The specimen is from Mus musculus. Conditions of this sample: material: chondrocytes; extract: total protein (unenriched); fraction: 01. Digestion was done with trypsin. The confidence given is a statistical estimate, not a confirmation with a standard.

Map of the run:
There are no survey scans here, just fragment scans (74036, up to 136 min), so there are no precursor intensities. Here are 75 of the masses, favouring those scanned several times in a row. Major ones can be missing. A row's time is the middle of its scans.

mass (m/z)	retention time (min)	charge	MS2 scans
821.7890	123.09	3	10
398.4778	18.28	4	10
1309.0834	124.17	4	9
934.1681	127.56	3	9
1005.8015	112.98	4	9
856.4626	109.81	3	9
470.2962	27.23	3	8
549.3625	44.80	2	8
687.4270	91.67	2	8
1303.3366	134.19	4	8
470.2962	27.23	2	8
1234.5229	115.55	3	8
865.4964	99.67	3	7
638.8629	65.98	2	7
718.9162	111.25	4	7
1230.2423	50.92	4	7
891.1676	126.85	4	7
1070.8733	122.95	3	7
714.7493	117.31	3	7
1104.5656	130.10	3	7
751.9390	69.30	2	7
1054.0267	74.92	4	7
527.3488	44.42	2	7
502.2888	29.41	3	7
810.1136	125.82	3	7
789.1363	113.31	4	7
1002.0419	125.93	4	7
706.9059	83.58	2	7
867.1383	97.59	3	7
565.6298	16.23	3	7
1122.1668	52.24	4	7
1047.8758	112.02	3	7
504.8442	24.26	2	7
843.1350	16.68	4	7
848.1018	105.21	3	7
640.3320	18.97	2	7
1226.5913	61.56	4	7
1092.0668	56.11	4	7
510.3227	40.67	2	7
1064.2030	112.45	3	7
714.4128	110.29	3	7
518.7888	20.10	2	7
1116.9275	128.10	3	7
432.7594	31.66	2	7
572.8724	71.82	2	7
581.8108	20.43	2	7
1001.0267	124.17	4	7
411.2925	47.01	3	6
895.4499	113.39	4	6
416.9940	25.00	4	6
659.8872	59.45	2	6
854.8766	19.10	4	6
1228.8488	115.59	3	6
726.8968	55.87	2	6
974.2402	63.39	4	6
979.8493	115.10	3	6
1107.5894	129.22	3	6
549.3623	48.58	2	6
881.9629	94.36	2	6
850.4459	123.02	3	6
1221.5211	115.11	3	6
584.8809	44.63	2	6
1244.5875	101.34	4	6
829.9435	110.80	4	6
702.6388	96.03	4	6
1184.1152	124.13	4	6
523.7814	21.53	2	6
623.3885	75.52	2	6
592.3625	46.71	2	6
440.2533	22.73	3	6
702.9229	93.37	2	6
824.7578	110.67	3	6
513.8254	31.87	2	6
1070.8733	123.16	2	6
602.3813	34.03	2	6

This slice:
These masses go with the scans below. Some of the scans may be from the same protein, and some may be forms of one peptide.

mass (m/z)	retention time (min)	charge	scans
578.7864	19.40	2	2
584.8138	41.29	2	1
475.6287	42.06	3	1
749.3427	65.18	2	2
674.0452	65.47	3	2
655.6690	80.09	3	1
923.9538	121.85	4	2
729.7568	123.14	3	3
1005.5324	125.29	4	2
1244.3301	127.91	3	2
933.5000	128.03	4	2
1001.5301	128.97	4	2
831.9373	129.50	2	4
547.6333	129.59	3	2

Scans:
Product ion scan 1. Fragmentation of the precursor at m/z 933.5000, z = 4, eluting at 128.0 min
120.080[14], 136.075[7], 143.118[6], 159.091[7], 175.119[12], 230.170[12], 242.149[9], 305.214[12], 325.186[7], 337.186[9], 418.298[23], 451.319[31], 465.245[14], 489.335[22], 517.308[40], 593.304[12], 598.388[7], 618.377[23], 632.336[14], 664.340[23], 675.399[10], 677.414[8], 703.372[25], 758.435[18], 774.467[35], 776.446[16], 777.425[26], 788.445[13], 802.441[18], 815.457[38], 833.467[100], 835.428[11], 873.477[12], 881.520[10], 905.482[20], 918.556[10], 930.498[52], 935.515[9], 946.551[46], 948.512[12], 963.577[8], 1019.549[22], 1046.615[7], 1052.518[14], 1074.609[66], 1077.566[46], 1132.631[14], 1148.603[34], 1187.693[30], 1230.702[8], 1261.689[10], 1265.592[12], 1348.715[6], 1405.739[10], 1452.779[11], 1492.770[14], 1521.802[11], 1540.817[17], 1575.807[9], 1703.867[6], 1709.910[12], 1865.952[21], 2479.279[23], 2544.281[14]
Labelled peaks: y(1) +R 175.119, y(4) +LQT 517.308, y(5) +D 632.336, y(6) +A 703.372, y(7) +V 802.441, y(8) +A 873.477, y(9) +G 930.498, y(10) +F 1077.566, y(11) +A 1148.603, y(12) +L 1261.689, y(13) +S 1348.715, y(14) +G 1405.739, y(15) +S 1492.770, y(25) 2544.281, b(1) +[+304.2071]-L 418.298, b(2) +A 489.335, b(3) +E 618.377, b(4) +G 675.399, b(5) +T 776.446, b(6) +G 833.467, b(7) +L 946.551, b(8) +Q 1074.609, b(9) +I 1187.693, y(16)-CH4SO 1575.807, y(17)-CH4SO 1703.867, b(5)-H2O 758.435, b(6)-H2O 815.457, a(7) 918.556, a(8) 1046.615, internal-LQ 242.149, internal-PPAA 337.186, internal-PPAAQ 465.245, internal-PPAAQQ 593.304, imm(F) 120.080, cleaved tag 305.214
Possible sequences:
1. [+304.2071]-LAEGTGLQIPPAAQQALQM[+15.9949]SGSLAFGAVADLQTR (prob. 99%)
Protein: a variant or close relative of RNA-binding protein 39 (Rbm39, Q8VH51)

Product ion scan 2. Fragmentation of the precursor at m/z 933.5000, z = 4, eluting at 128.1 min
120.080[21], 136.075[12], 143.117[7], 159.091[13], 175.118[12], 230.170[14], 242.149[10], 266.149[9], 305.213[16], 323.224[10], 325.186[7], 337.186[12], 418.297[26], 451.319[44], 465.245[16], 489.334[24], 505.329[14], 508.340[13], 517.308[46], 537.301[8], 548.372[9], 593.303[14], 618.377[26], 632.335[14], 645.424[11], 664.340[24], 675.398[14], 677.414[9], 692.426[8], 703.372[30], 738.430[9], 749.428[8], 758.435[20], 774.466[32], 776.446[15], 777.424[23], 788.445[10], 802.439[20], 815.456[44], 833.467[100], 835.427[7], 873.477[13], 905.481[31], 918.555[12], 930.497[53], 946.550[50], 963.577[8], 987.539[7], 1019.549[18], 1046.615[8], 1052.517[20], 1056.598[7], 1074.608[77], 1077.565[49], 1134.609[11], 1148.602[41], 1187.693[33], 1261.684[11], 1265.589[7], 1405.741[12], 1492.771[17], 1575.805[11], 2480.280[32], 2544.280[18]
Same precursor as scan 1 and at about the same time. Recurring here: scan 1's y(8), y(9), y(10), y(11), y(12), y(14), y(15) and y(25).
Labelled peaks: y(1) +R 175.118, y(4) +LQT 517.308, y(5) +D 632.335, y(6) +A 703.372, y(7) +V 802.439, y(8) +A 873.477, y(9) +G 930.497, y(10) +F 1077.565, y(11) +A 1148.602, y(12) +L 1261.684, y(14) +GS 1405.741, y(15) +S 1492.771, y(25) 2544.280, b(1) +[+304.2071]-L 418.297, b(2) +A 489.334, b(3) +E 618.377, b(4) +G 675.398, b(5) +T 776.446, b(6) +G 833.467, b(7) +L 946.550, b(8) +Q 1074.608, b(9) +I 1187.693, y(16)-CH4SO 1575.805, y(25)-CH4SO 2480.280, b(5)-H2O 758.435, b(6)-H2O 815.456, b(8)-H2O 1056.598, a(7) 918.555, a(8) 1046.615, internal-LQ 242.149, internal-PPA 266.149, internal-PPAA 337.186, internal-PPAAQ 465.245, internal-PPAAQQ 593.303, imm(F) 120.080, cleaved tag 305.213
Possible sequences:
1. [+304.2071]-LAEGTGLQIPPAAQQALQM[+15.9949]SGSLAFGAVADLQTR (prob. 99%)
Protein: a variant or close relative of RNA-binding protein 39 (Rbm39, Q8VH51)

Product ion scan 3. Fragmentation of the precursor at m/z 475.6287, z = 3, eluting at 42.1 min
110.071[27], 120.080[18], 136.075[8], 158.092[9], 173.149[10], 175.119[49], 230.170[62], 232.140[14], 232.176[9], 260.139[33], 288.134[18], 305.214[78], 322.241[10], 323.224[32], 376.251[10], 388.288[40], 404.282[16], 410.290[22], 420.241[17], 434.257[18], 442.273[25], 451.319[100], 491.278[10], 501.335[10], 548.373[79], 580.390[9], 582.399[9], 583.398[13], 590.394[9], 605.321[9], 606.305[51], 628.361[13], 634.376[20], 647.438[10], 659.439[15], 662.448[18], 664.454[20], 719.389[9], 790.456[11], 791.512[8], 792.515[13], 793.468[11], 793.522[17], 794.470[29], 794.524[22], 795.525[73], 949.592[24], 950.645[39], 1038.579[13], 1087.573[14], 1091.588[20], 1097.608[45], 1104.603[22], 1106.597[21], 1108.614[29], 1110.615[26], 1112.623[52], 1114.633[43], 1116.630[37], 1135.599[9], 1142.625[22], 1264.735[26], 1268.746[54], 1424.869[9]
Labelled peaks: y(1) +R 175.119, y(4)++ +LVK[+304.2071] 410.290, b(1) +[+304.2071]-E 434.257, b(2) +G 491.278, b(3) +D 606.305, b(4) +L 719.389, y(1)-NH3 158.092, y(2)-NH3 590.394, parent 1424.869, cleaved tag 305.214
Possible sequences:
1. [+304.2071]-EGDLVK[+304.2071]R (prob. 85%)
Protein: a variant or close relative of ATP synthase F(1) complex subunit alpha, mitochondrial (Atp5f1a, Q03265)

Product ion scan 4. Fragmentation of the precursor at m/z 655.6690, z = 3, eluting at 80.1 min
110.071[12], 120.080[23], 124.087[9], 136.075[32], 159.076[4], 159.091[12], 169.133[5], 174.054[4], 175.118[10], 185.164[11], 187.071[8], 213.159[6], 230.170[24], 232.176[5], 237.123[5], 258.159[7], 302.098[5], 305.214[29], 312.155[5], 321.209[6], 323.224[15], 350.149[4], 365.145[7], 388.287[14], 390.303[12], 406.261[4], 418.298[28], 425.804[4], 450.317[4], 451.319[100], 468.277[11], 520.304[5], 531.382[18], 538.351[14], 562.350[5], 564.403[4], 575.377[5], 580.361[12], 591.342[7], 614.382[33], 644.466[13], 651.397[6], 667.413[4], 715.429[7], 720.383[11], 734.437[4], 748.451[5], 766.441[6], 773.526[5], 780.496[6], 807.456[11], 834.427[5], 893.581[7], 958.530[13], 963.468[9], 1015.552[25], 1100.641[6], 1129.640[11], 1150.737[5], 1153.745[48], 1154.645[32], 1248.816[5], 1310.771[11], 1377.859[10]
Labelled peaks: y(1) +K[+304.2071] 451.319, y(2) +Y 614.382, y(3) +T 715.429, b(2) +VL 213.159, a(2) 185.164, internal-GED 302.098, internal-NSY 365.145, imm(Y) 136.075, imm(W) 159.091, cleaved tag 305.214
Possible sequences:
1. VLNSYWVGEDSTYK[+304.2071] (prob. 70%)
Protein: Large ribosomal subunit protein eL15 (Rpl15, Q9CZM2), if the peptide is right

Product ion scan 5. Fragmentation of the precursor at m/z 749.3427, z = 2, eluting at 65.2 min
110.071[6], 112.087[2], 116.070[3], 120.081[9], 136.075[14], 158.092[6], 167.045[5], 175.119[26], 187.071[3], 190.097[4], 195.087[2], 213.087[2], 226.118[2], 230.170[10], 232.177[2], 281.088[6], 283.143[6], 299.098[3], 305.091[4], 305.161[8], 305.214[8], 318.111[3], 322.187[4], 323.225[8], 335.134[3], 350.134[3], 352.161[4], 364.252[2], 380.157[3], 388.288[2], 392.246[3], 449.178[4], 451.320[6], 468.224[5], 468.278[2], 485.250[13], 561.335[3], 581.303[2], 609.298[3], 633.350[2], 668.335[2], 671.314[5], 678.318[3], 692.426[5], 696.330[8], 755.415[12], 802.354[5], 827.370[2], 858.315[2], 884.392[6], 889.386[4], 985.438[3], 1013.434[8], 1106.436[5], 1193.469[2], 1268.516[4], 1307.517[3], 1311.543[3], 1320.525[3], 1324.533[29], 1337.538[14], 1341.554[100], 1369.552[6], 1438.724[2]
Labelled peaks: y(1) +R 175.119, y(2) +F 322.187, y(3) +Y 485.250, y(5) +GE 671.314, y(6) +M 802.354, y(7) +S 889.386, y(9) +GC[+57.0215] 1106.436, b(1) +[+304.2071]-S 392.246, b(3) +GC[+57.0215] 609.298, b(4) +S 696.330, b(5) +M 827.370, b(6) +G 884.392, b(7) +E 1013.434, y(1)-NH3 158.092, y(2)-NH3 305.161, y(3)-NH3 468.224, b(4)-H2O 678.318, a(1) 364.252, a(3) 581.303, a(4) 668.335, a(7) 985.438, internal-GC[+57.0215]S 305.091, internal-MGE 318.111, internal-GEY 350.134, imm(R-NH3) 112.087, imm(F) 120.081, imm(Y) 136.075, cleaved tag 305.214
Possible sequences:
1. [+304.2071]-SGC[+57.0215]SMGEYFR (prob. 99%)
Protein: ATP synthase F(1) complex subunit alpha, mitochondrial (Atp5f1a, Q03265)

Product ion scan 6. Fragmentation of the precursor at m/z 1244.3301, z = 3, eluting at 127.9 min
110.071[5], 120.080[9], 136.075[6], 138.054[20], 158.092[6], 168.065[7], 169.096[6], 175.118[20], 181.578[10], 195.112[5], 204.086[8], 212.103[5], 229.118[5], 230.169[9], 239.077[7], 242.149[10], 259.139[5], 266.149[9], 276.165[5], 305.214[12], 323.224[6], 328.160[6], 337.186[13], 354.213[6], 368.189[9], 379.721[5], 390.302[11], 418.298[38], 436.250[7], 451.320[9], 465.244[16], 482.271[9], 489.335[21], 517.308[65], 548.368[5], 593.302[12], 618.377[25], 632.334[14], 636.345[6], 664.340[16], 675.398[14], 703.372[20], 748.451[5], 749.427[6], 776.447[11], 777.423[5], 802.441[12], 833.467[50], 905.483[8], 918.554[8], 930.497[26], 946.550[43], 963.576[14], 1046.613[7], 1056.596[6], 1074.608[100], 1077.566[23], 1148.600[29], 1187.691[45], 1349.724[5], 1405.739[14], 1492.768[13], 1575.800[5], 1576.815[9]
Same neutral mass as scan 1, in a different charge state and at about the same time. Recurring here: that scan's y(5), y(6), y(7), y(9), y(10), y(11), y(14) and y(15).
Labelled peaks: y(1) +R 175.118, y(2) +T 276.165, y(4) +LQ 517.308, y(5) +D 632.334, y(6) +A 703.372, y(7) +V 802.441, y(9) +GA 930.497, y(10) +F 1077.566, y(11) +A 1148.600, y(14) +GSL 1405.739, y(15) +S 1492.768, b(1) +[+304.2071]-L 418.298, b(2) +A 489.335, b(3) +E 618.377, b(4) +G 675.398, b(5) +T 776.447, b(6) +G 833.467, b(7) +L 946.550, b(8) +Q 1074.608, b(9) +I 1187.691, y(1)-NH3 158.092, y(2)-NH3 259.139, y(16)-CH4SO 1575.800, b(8)-H2O 1056.596, a(1) 390.302, a(5) 748.451, a(7) 918.554, a(8) 1046.613, internal-PA 169.096, internal-PP 195.112, internal-DL 229.118, internal-LQ 242.149, internal-PPA 266.149, internal-AQQ 328.160, internal-PPAA 337.186, internal-PAAQ 368.189, internal-PPAAQ 465.244, internal-PPAAQQ 593.302, imm(F) 120.080, cleaved tag 305.214, y(16)-CH4SO isotope 1576.815
Possible sequences:
1. [+304.2071]-LAEGTGLQIPPAAQQALQM[+15.9949]SGSLAFGAVADLQTR (prob. 99%)
Protein: a variant or close relative of RNA-binding protein 39 (Rbm39, Q8VH51)

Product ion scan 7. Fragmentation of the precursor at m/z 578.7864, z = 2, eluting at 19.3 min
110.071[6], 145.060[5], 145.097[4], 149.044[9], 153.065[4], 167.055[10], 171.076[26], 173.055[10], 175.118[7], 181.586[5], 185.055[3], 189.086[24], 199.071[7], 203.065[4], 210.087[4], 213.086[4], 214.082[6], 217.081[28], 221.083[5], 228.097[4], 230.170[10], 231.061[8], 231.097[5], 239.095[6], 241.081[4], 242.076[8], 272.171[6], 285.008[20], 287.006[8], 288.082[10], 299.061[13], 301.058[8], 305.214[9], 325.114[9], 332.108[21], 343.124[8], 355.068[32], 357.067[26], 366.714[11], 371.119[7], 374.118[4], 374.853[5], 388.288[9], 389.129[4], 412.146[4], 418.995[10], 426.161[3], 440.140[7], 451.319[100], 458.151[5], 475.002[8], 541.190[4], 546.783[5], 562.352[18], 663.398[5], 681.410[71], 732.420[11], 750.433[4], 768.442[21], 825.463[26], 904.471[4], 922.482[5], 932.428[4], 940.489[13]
Labelled peaks: y(1) +K[+304.2071] 451.319, y(3) +TE 681.410, y(4) +S 768.442, y(5) +G 825.463, y(6) +D 940.489, b(2) +TD 217.081, b(3) +D 332.108, b(4) +G 389.129, y(2)-H2O 562.352, y(3)-H2O 663.398, y(4)-H2O 750.433, y(6)-H2O 922.482, b(2)-H2O 199.071, b(4)-H2O 371.119, b(5)-H2O 458.151, a(2) 189.086, internal-GS 145.060, internal-DG 173.055, internal-DD-CO 203.065, internal-TE-H2O 213.086, internal-DD 231.061, internal-TE 231.097, internal-DDG 288.082, cleaved tag 305.214
Possible sequences:
1. TDDGSTEK[+304.2071] (prob. 98%)
Protein: Scaffold attachment factor B1 (Safb, D3YXK2)

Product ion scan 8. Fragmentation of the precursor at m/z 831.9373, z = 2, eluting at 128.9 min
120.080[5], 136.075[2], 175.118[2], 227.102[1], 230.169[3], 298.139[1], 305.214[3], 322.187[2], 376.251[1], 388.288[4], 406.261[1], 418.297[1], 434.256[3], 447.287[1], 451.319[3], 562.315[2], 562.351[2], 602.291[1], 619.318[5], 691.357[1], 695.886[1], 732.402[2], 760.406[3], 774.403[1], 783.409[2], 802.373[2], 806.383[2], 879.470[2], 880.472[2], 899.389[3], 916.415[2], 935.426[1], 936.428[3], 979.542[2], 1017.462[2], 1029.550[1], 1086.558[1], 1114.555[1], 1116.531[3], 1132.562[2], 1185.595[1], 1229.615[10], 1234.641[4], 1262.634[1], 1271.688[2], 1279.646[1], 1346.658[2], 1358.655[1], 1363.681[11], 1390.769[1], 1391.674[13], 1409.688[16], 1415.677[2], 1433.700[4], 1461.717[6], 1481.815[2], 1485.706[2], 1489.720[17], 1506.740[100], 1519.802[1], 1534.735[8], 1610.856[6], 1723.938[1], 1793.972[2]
Labelled peaks: y(7) 802.373, y(8) +N 916.415, y(9) +T 1017.462, y(10) +V 1116.531, y(11) +I 1229.615, b(1) +[+304.2071]-E 434.256, y(8)-NH3 899.389, a(1) 406.261, imm(F) 120.080, cleaved tag 305.214
Possible sequences:
1. [+304.2071]-EIVTNFLAGFEP with a sodium ion in place of a proton (+21.982 Da) (unlocalised) (prob. 40%)
Protein: ATP synthase F(1) complex subunit alpha, mitochondrial (Atp5f1a, Q03265), if the peptide is right

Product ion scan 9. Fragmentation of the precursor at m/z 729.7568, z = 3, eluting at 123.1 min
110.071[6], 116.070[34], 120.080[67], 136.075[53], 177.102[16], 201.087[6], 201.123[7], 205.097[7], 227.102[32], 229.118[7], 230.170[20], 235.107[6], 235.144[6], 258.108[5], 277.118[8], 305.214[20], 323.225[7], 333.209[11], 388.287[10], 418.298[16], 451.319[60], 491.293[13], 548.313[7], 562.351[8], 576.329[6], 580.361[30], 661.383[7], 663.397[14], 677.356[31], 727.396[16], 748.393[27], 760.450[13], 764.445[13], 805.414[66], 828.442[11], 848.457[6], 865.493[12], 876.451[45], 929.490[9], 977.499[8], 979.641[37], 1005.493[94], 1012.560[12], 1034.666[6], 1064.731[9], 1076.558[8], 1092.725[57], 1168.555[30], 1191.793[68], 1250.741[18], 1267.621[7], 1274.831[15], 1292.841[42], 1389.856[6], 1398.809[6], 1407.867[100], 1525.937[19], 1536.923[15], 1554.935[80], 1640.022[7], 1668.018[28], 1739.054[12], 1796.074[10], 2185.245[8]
Labelled peaks: y(1) +P 116.070, b(1) +[+304.2071]-L 418.298, b(3) +K[+304.2071]E 979.641, b(4) +I 1092.725, b(5) +V 1191.793, b(6) +T 1292.841, b(7) +N[+0.9840] 1407.867, b(8) +F 1554.935, b(9) +L 1668.018, b(10) +A 1739.054, b(11) +G 1796.074, y(2)-H2O 227.102, b(6)-H2O 1274.831, b(7)-H2O 1389.856, b(8)-H2O 1536.923, a(4) 1064.731, a(9) 1640.022, internal-GF-CO 177.102, internal-VT 201.123, internal-GF 205.097, internal-FE 277.118, internal-K[+304.2071]E 562.351, imm(F) 120.080, cleaved tag 305.214
Possible sequences:
1. [+304.2071]-LK[+304.2071]EIVTN[+0.9840]FLAGFEP (prob. 99%)
Protein: ATP synthase F(1) complex subunit alpha, mitochondrial (Atp5f1a, Q03265)

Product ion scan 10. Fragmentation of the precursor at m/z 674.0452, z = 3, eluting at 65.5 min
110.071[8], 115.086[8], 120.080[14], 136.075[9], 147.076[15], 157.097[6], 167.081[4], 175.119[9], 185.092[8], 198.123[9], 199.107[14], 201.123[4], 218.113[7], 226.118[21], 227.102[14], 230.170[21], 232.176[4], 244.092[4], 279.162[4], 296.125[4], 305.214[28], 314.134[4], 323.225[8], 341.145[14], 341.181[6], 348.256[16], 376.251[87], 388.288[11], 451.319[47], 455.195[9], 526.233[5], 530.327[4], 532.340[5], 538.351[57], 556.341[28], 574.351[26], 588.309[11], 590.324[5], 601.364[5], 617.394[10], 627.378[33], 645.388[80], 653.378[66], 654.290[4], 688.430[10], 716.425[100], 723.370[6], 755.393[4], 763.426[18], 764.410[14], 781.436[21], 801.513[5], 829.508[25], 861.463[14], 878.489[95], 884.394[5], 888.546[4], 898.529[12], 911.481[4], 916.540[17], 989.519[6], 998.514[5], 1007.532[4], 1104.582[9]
Labelled peaks: y(1) +K[+304.2071] 451.319, y(2) +S 538.351, y(3) +D 653.378, y(4) +Q 781.436, y(5) +P 878.489, y(6) +E 1007.532, y(7) +P 1104.582, b(1) +[+304.2071]-A 376.251, b(3) +PT 574.351, b(4) +A 645.388, b(5) +A 716.425, b(6) +L 829.508, b(7) +S 916.540, y(4)-H2O 763.426, y(4)-NH3 764.410, y(5)-NH3 861.463, y(6)-H2O 989.519, b(3)-H2O 556.341, b(4)-H2O 627.378, b(7)-H2O 898.529, a(1) 348.256, a(4) 617.394, a(5) 688.430, a(6) 801.513, a(7) 888.546, internal-SP-CO 157.097, internal-SP-H2O 167.081, internal-SP 185.092, internal-PQ-CO 198.123, internal-PT 199.107, internal-LS 201.123, internal-PQ 226.118, internal-PE 227.102, internal-QD 244.092, internal-SPE-H2O 296.125, internal-SPE 314.134, internal-PQD 341.145, internal-PTAA 341.181, cleaved tag 305.214
Possible sequences:
1. [+304.2071]-APTAALSPEPQDSK[+304.2071] (prob. 99%)
Protein: Scaffold attachment factor B1 (Safb, D3YXK2) (or a close relative)

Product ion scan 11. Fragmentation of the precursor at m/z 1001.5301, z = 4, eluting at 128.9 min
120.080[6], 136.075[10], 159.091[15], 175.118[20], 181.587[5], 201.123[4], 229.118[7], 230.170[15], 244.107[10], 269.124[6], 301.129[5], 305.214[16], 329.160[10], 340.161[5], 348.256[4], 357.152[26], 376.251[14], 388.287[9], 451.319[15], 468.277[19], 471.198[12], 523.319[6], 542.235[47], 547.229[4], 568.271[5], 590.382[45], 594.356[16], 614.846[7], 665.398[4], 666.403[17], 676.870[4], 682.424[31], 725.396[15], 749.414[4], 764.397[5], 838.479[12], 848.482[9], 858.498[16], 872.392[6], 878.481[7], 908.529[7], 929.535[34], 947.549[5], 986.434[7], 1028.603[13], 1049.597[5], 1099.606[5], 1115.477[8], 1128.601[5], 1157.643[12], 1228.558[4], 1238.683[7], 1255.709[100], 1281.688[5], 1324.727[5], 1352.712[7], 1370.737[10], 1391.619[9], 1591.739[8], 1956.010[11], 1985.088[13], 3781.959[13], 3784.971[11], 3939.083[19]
Labelled peaks: y(1) +R 175.118, y(6) 682.424, y(12) 1255.709, b(1) +[+304.2071]-A 376.251, b(2) +F 523.319, b(3) +A 594.356, b(4) +M 725.396, b(5) +I 838.479, b(12) 1985.088, b(13)++ +I 1049.597, y(6)-NH3 665.398, y(8)-NH3 908.529, y(12)-NH3 1238.683, y(13)-NH3++ 676.870, a(1) 348.256, imm(F) 120.080, cleaved tag 305.214
Possible sequences:
1. [+304.2071]-AFAMIIDK[+304.2071]LEEDINSSM[+15.9949]TNSTAASRPPVTLR (prob. 90%)
Protein: Poly(rC)-binding protein 1 (Pcbp1, P60335)

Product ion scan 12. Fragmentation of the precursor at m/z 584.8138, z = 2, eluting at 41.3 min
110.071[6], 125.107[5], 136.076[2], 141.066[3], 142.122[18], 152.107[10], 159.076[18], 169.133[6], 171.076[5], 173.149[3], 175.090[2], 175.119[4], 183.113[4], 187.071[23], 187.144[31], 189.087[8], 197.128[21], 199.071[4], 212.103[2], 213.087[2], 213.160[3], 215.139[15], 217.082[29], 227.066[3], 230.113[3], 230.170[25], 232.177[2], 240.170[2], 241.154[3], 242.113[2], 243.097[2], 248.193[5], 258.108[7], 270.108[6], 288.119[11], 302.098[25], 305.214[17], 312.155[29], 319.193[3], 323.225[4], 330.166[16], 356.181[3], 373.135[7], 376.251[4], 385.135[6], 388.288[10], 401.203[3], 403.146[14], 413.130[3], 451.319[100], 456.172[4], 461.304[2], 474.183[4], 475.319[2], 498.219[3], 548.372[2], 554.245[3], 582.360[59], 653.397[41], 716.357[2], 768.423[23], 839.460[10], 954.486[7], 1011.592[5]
Labelled peaks: y(1) +K[+304.2071] 451.319, y(2) +M 582.360, y(3) +A 653.397, y(4) +D 768.423, y(5) +A 839.460, y(6) +D 954.486, b(2) +LT 215.139, b(3) +D 330.166, b(4) +A 401.203, b(2)-H2O 197.128, b(3)-H2O 312.155, b(5)-H2O 498.219, a(2) 187.144, internal-DA-CO 159.076, internal-DA 187.071, internal-TD-CO 189.087, internal-TD-H2O 199.071, internal-TD 217.082, internal-ADA 258.108, internal-TDA-H2O 270.108, internal-TDA 288.119, internal-DAD 302.098, internal-DADA 373.135, internal-TDAD 403.146, cleaved tag 305.214
Possible sequences:
1. LTDADAMK[+304.2071] (prob. 99%)
Protein: ATP synthase F(1) complex subunit alpha, mitochondrial (Atp5f1a, Q03265)

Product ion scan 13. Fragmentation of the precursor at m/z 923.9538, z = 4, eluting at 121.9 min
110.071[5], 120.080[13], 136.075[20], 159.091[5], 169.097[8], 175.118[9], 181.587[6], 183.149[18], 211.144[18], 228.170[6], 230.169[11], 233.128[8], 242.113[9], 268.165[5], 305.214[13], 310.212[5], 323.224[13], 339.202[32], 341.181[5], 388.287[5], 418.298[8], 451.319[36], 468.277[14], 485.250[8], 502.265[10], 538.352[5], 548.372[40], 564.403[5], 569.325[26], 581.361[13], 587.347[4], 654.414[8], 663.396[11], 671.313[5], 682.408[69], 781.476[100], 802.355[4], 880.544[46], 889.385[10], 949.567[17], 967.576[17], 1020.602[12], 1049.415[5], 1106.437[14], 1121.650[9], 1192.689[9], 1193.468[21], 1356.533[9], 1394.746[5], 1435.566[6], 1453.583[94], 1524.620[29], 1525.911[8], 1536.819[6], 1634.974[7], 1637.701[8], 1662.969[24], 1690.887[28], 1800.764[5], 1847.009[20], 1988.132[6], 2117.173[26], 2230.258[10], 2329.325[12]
Against scan 5, the neutral mass is about 2195.12 Da heavier. Recurring here: scan 5's y(1), y(3), y(5), y(6), y(7) and y(9).
Labelled peaks: y(1) +R 175.118, y(3) +YF 485.250, y(5) +GE 671.313, y(6) +M 802.355, y(7) +S 889.385, y(8) +C[+57.0215] 1049.415, y(9) +G 1106.437, y(10) +S 1193.468, y(11) +Y 1356.533, y(12) +P 1453.583, y(13) +A 1524.620, y(14) +L 1637.701, y(15) +Y 1800.764, b(1) +[+304.2071]-Y 468.277, b(2) +T 569.325, b(3) +I 682.408, b(4) +V 781.476, b(5) +V 880.544, b(6) +S 967.576, y(12)-H2O 1435.566, b(6)-H2O 949.567, b(7)-H2O 1020.602, b(8)-H2O 1121.650, b(9)-H2O 1192.689, b(11)-H2O 1394.746, b(13)-H2O 1536.819, a(3) 654.414, internal-AP 169.097, internal-PL-CO 183.149, internal-PL 211.144, internal-PLQ 339.202, internal-PLQY 502.265, imm(F) 120.080, imm(Y) 136.075, cleaved tag 305.214
Possible sequences:
1. [+304.2071]-YTIVVSATASDAAPLQYLAPYSGC[+57.0215]SMGEYFR (prob. 99%)
Protein: ATP synthase F(1) complex subunit alpha, mitochondrial (Atp5f1a, Q03265)

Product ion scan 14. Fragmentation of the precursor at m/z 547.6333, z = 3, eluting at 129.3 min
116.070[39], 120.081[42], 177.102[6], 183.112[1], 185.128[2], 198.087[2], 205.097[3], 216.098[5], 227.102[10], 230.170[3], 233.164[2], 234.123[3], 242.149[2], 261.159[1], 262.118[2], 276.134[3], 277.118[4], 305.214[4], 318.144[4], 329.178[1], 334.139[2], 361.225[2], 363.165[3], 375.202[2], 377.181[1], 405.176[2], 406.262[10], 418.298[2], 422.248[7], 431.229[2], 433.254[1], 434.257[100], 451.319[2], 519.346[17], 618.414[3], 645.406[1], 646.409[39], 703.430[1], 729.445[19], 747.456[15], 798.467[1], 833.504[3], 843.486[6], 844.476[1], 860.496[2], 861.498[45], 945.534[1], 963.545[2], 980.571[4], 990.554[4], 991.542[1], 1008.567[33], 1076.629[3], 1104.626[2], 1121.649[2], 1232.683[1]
Relative to scan 9, this peptide measures about 546.37 Da lighter. Recurring here: that scan's y(1). Shifted by that mass: scan 9's b(7) to 861.498 (b(5) here), b(8) to 1008.567 (b(6) here), b(9) to 1121.649 (b(7) here).
Labelled peaks: y(1) +P 116.070, b(1) +[+304.2071]-E 434.257, b(3) +IV 646.409, b(4) +T 747.456, b(5) +N 861.498, b(6) +F 1008.567, b(7) +L 1121.649, y(2)-H2O 227.102, b(4)-H2O 729.445, b(5)-H2O 843.486, b(5)-NH3 844.476, b(6)-H2O 990.554, b(6)-NH3 991.542, b(7)-NH3 1104.626, b(9)-NH3 1232.683, a(1) 406.262, a(2) 519.346, a(3) 618.414, a(5) 833.504, a(6) 980.571, internal-GF-CO 177.102, internal-LA 185.128, internal-TN-H2O 198.087, internal-GF 205.097, internal-TN 216.098, internal-FL-CO 233.164, internal-NF-CO 234.123, internal-LAG 242.149, internal-FL 261.159, internal-NF 262.118, internal-AGF 276.134, internal-FE 277.118, internal-GFE 334.139, internal-TNF 363.165, internal-NFL 375.202, internal-AGFE 405.176, imm(F) 120.081, cleaved tag 305.214
Possible sequences:
1. [+304.2071]-EIVTNFLAGFEP (prob. 99%)
Protein: ATP synthase F(1) complex subunit alpha, mitochondrial (Atp5f1a, Q03265)

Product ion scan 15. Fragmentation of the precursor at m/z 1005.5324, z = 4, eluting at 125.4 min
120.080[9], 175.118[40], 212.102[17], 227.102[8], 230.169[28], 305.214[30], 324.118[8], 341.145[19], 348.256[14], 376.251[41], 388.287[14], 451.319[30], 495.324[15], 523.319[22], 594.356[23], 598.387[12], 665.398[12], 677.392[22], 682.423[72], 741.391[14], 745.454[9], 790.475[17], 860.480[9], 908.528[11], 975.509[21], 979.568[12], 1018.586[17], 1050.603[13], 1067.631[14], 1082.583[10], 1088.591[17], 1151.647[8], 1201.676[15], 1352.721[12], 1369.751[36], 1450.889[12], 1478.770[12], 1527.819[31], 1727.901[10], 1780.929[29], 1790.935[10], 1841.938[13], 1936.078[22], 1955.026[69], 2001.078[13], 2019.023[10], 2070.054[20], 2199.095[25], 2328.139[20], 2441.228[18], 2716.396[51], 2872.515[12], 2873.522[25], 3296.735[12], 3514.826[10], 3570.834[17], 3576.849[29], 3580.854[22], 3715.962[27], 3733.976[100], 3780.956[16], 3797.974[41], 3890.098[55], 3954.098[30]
Compared with scan 11, this peptide measures about 16.01 Da heavier. Shared peaks include that scan's b(1), b(2), b(3), y(1) and y(6). Moved by the same mass: that scan's b(4) to 741.391, b(12) to 2001.078.
Labelled peaks: y(1) +R 175.118, y(6) 682.423, y(10) 1067.631, y(13) +NST 1369.751, y(19) 2019.023, b(1) +[+304.2071]-A 376.251, b(2) +F 523.319, b(3) +A 594.356, b(4) +M[+15.9949] 741.391, b(7) +IID 1082.583, b(12) 2001.078, y(6)-NH3 665.398, y(8)-NH3 908.528, y(9)-NH3 979.568, y(10)-NH3 1050.603, y(11)-NH3 1151.647, y(13)-NH3 1352.721, y(17)-CH4SO 1727.901, y(18)-CH4SO 1841.938, y(19)-CH4SO 1955.026, y(20)-CH4SO 2070.054, y(21)-CH4SO 2199.095, y(22)-CH4SO 2328.139, y(23)-CH4SO 2441.228, y(24)-CH4SO 2873.522, b(4)-CH4SO 677.392, b(5)-CH4SO 790.475, b(7)-CH4SO 1018.586, b(8)-CH4SO 1450.889, a(1) 348.256, a(2) 495.324, imm(F) 120.080, cleaved tag 305.214
Possible sequences:
1. [+304.2071]-AFAM[+15.9949]IIDK[+304.2071]LEEDINSSM[+15.9949]TNSTAASRPPVTLR (prob. 90%)
Protein: Poly(rC)-binding protein 1 (Pcbp1, P60335)

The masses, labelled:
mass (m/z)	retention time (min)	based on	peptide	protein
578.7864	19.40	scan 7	TDDGSTEK[+304.2071]	Safb
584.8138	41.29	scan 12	LTDADAMK[+304.2071]	Atp5f1a
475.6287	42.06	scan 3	[+304.2071]-EGDLVK[+304.2071]R	a variant or close relative of Atp5f1a
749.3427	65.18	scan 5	[+304.2071]-SGC[+57.0215]SMGEYFR	Atp5f1a
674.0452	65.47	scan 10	[+304.2071]-APTAALSPEPQDSK[+304.2071]	Safb (or a close relative)
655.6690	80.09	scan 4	VLNSYWVGEDSTYK[+304.2071] (uncertain)	Rpl15, if the peptide is right
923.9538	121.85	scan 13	[+304.2071]-YTIVVSATASDAAPLQYLAPYSGC[+57.0215]SMGEYFR	Atp5f1a
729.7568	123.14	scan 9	[+304.2071]-LK[+304.2071]EIVTN[+0.9840]FLAGFEP	Atp5f1a
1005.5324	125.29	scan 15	[+304.2071]-AFAM[+15.9949]IIDK[+304.2071]LEEDINSSM[+15.9949]TNSTAASRPPVTLR	Pcbp1
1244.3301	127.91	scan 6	[+304.2071]-LAEGTGLQIPPAAQQALQM[+15.9949]SGSLAFGAVADLQTR	a variant or close relative of Rbm39
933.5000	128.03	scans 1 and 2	[+304.2071]-LAEGTGLQIPPAAQQALQM[+15.9949]SGSLAFGAVADLQTR	a variant or close relative of Rbm39
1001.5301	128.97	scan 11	[+304.2071]-AFAMIIDK[+304.2071]LEEDINSSM[+15.9949]TNSTAASRPPVTLR	Pcbp1
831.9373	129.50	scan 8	[+304.2071]-EIVTNFLAGFEP and a sodium ion in place of a proton (+21.982 Da), position not fixed by the fragments (only a guess)	Atp5f1a, if the peptide is right
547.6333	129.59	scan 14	[+304.2071]-EIVTNFLAGFEP	Atp5f1a

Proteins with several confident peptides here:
- Scans 3, 5, 9, 12, 13 and 14: 6 peptides of ATP synthase F(1) complex subunit alpha, mitochondrial (Atp5f1a, Q03265) or of its close relatives. Scan 8 may belong here too.
- Scans 7 and 10: 2 peptides of Scaffold attachment factor B1 (Safb, D3YXK2). These scans cover residues 360-373 and 550-557 of its 937 residues. 1 of the peptides could also come from a close relative.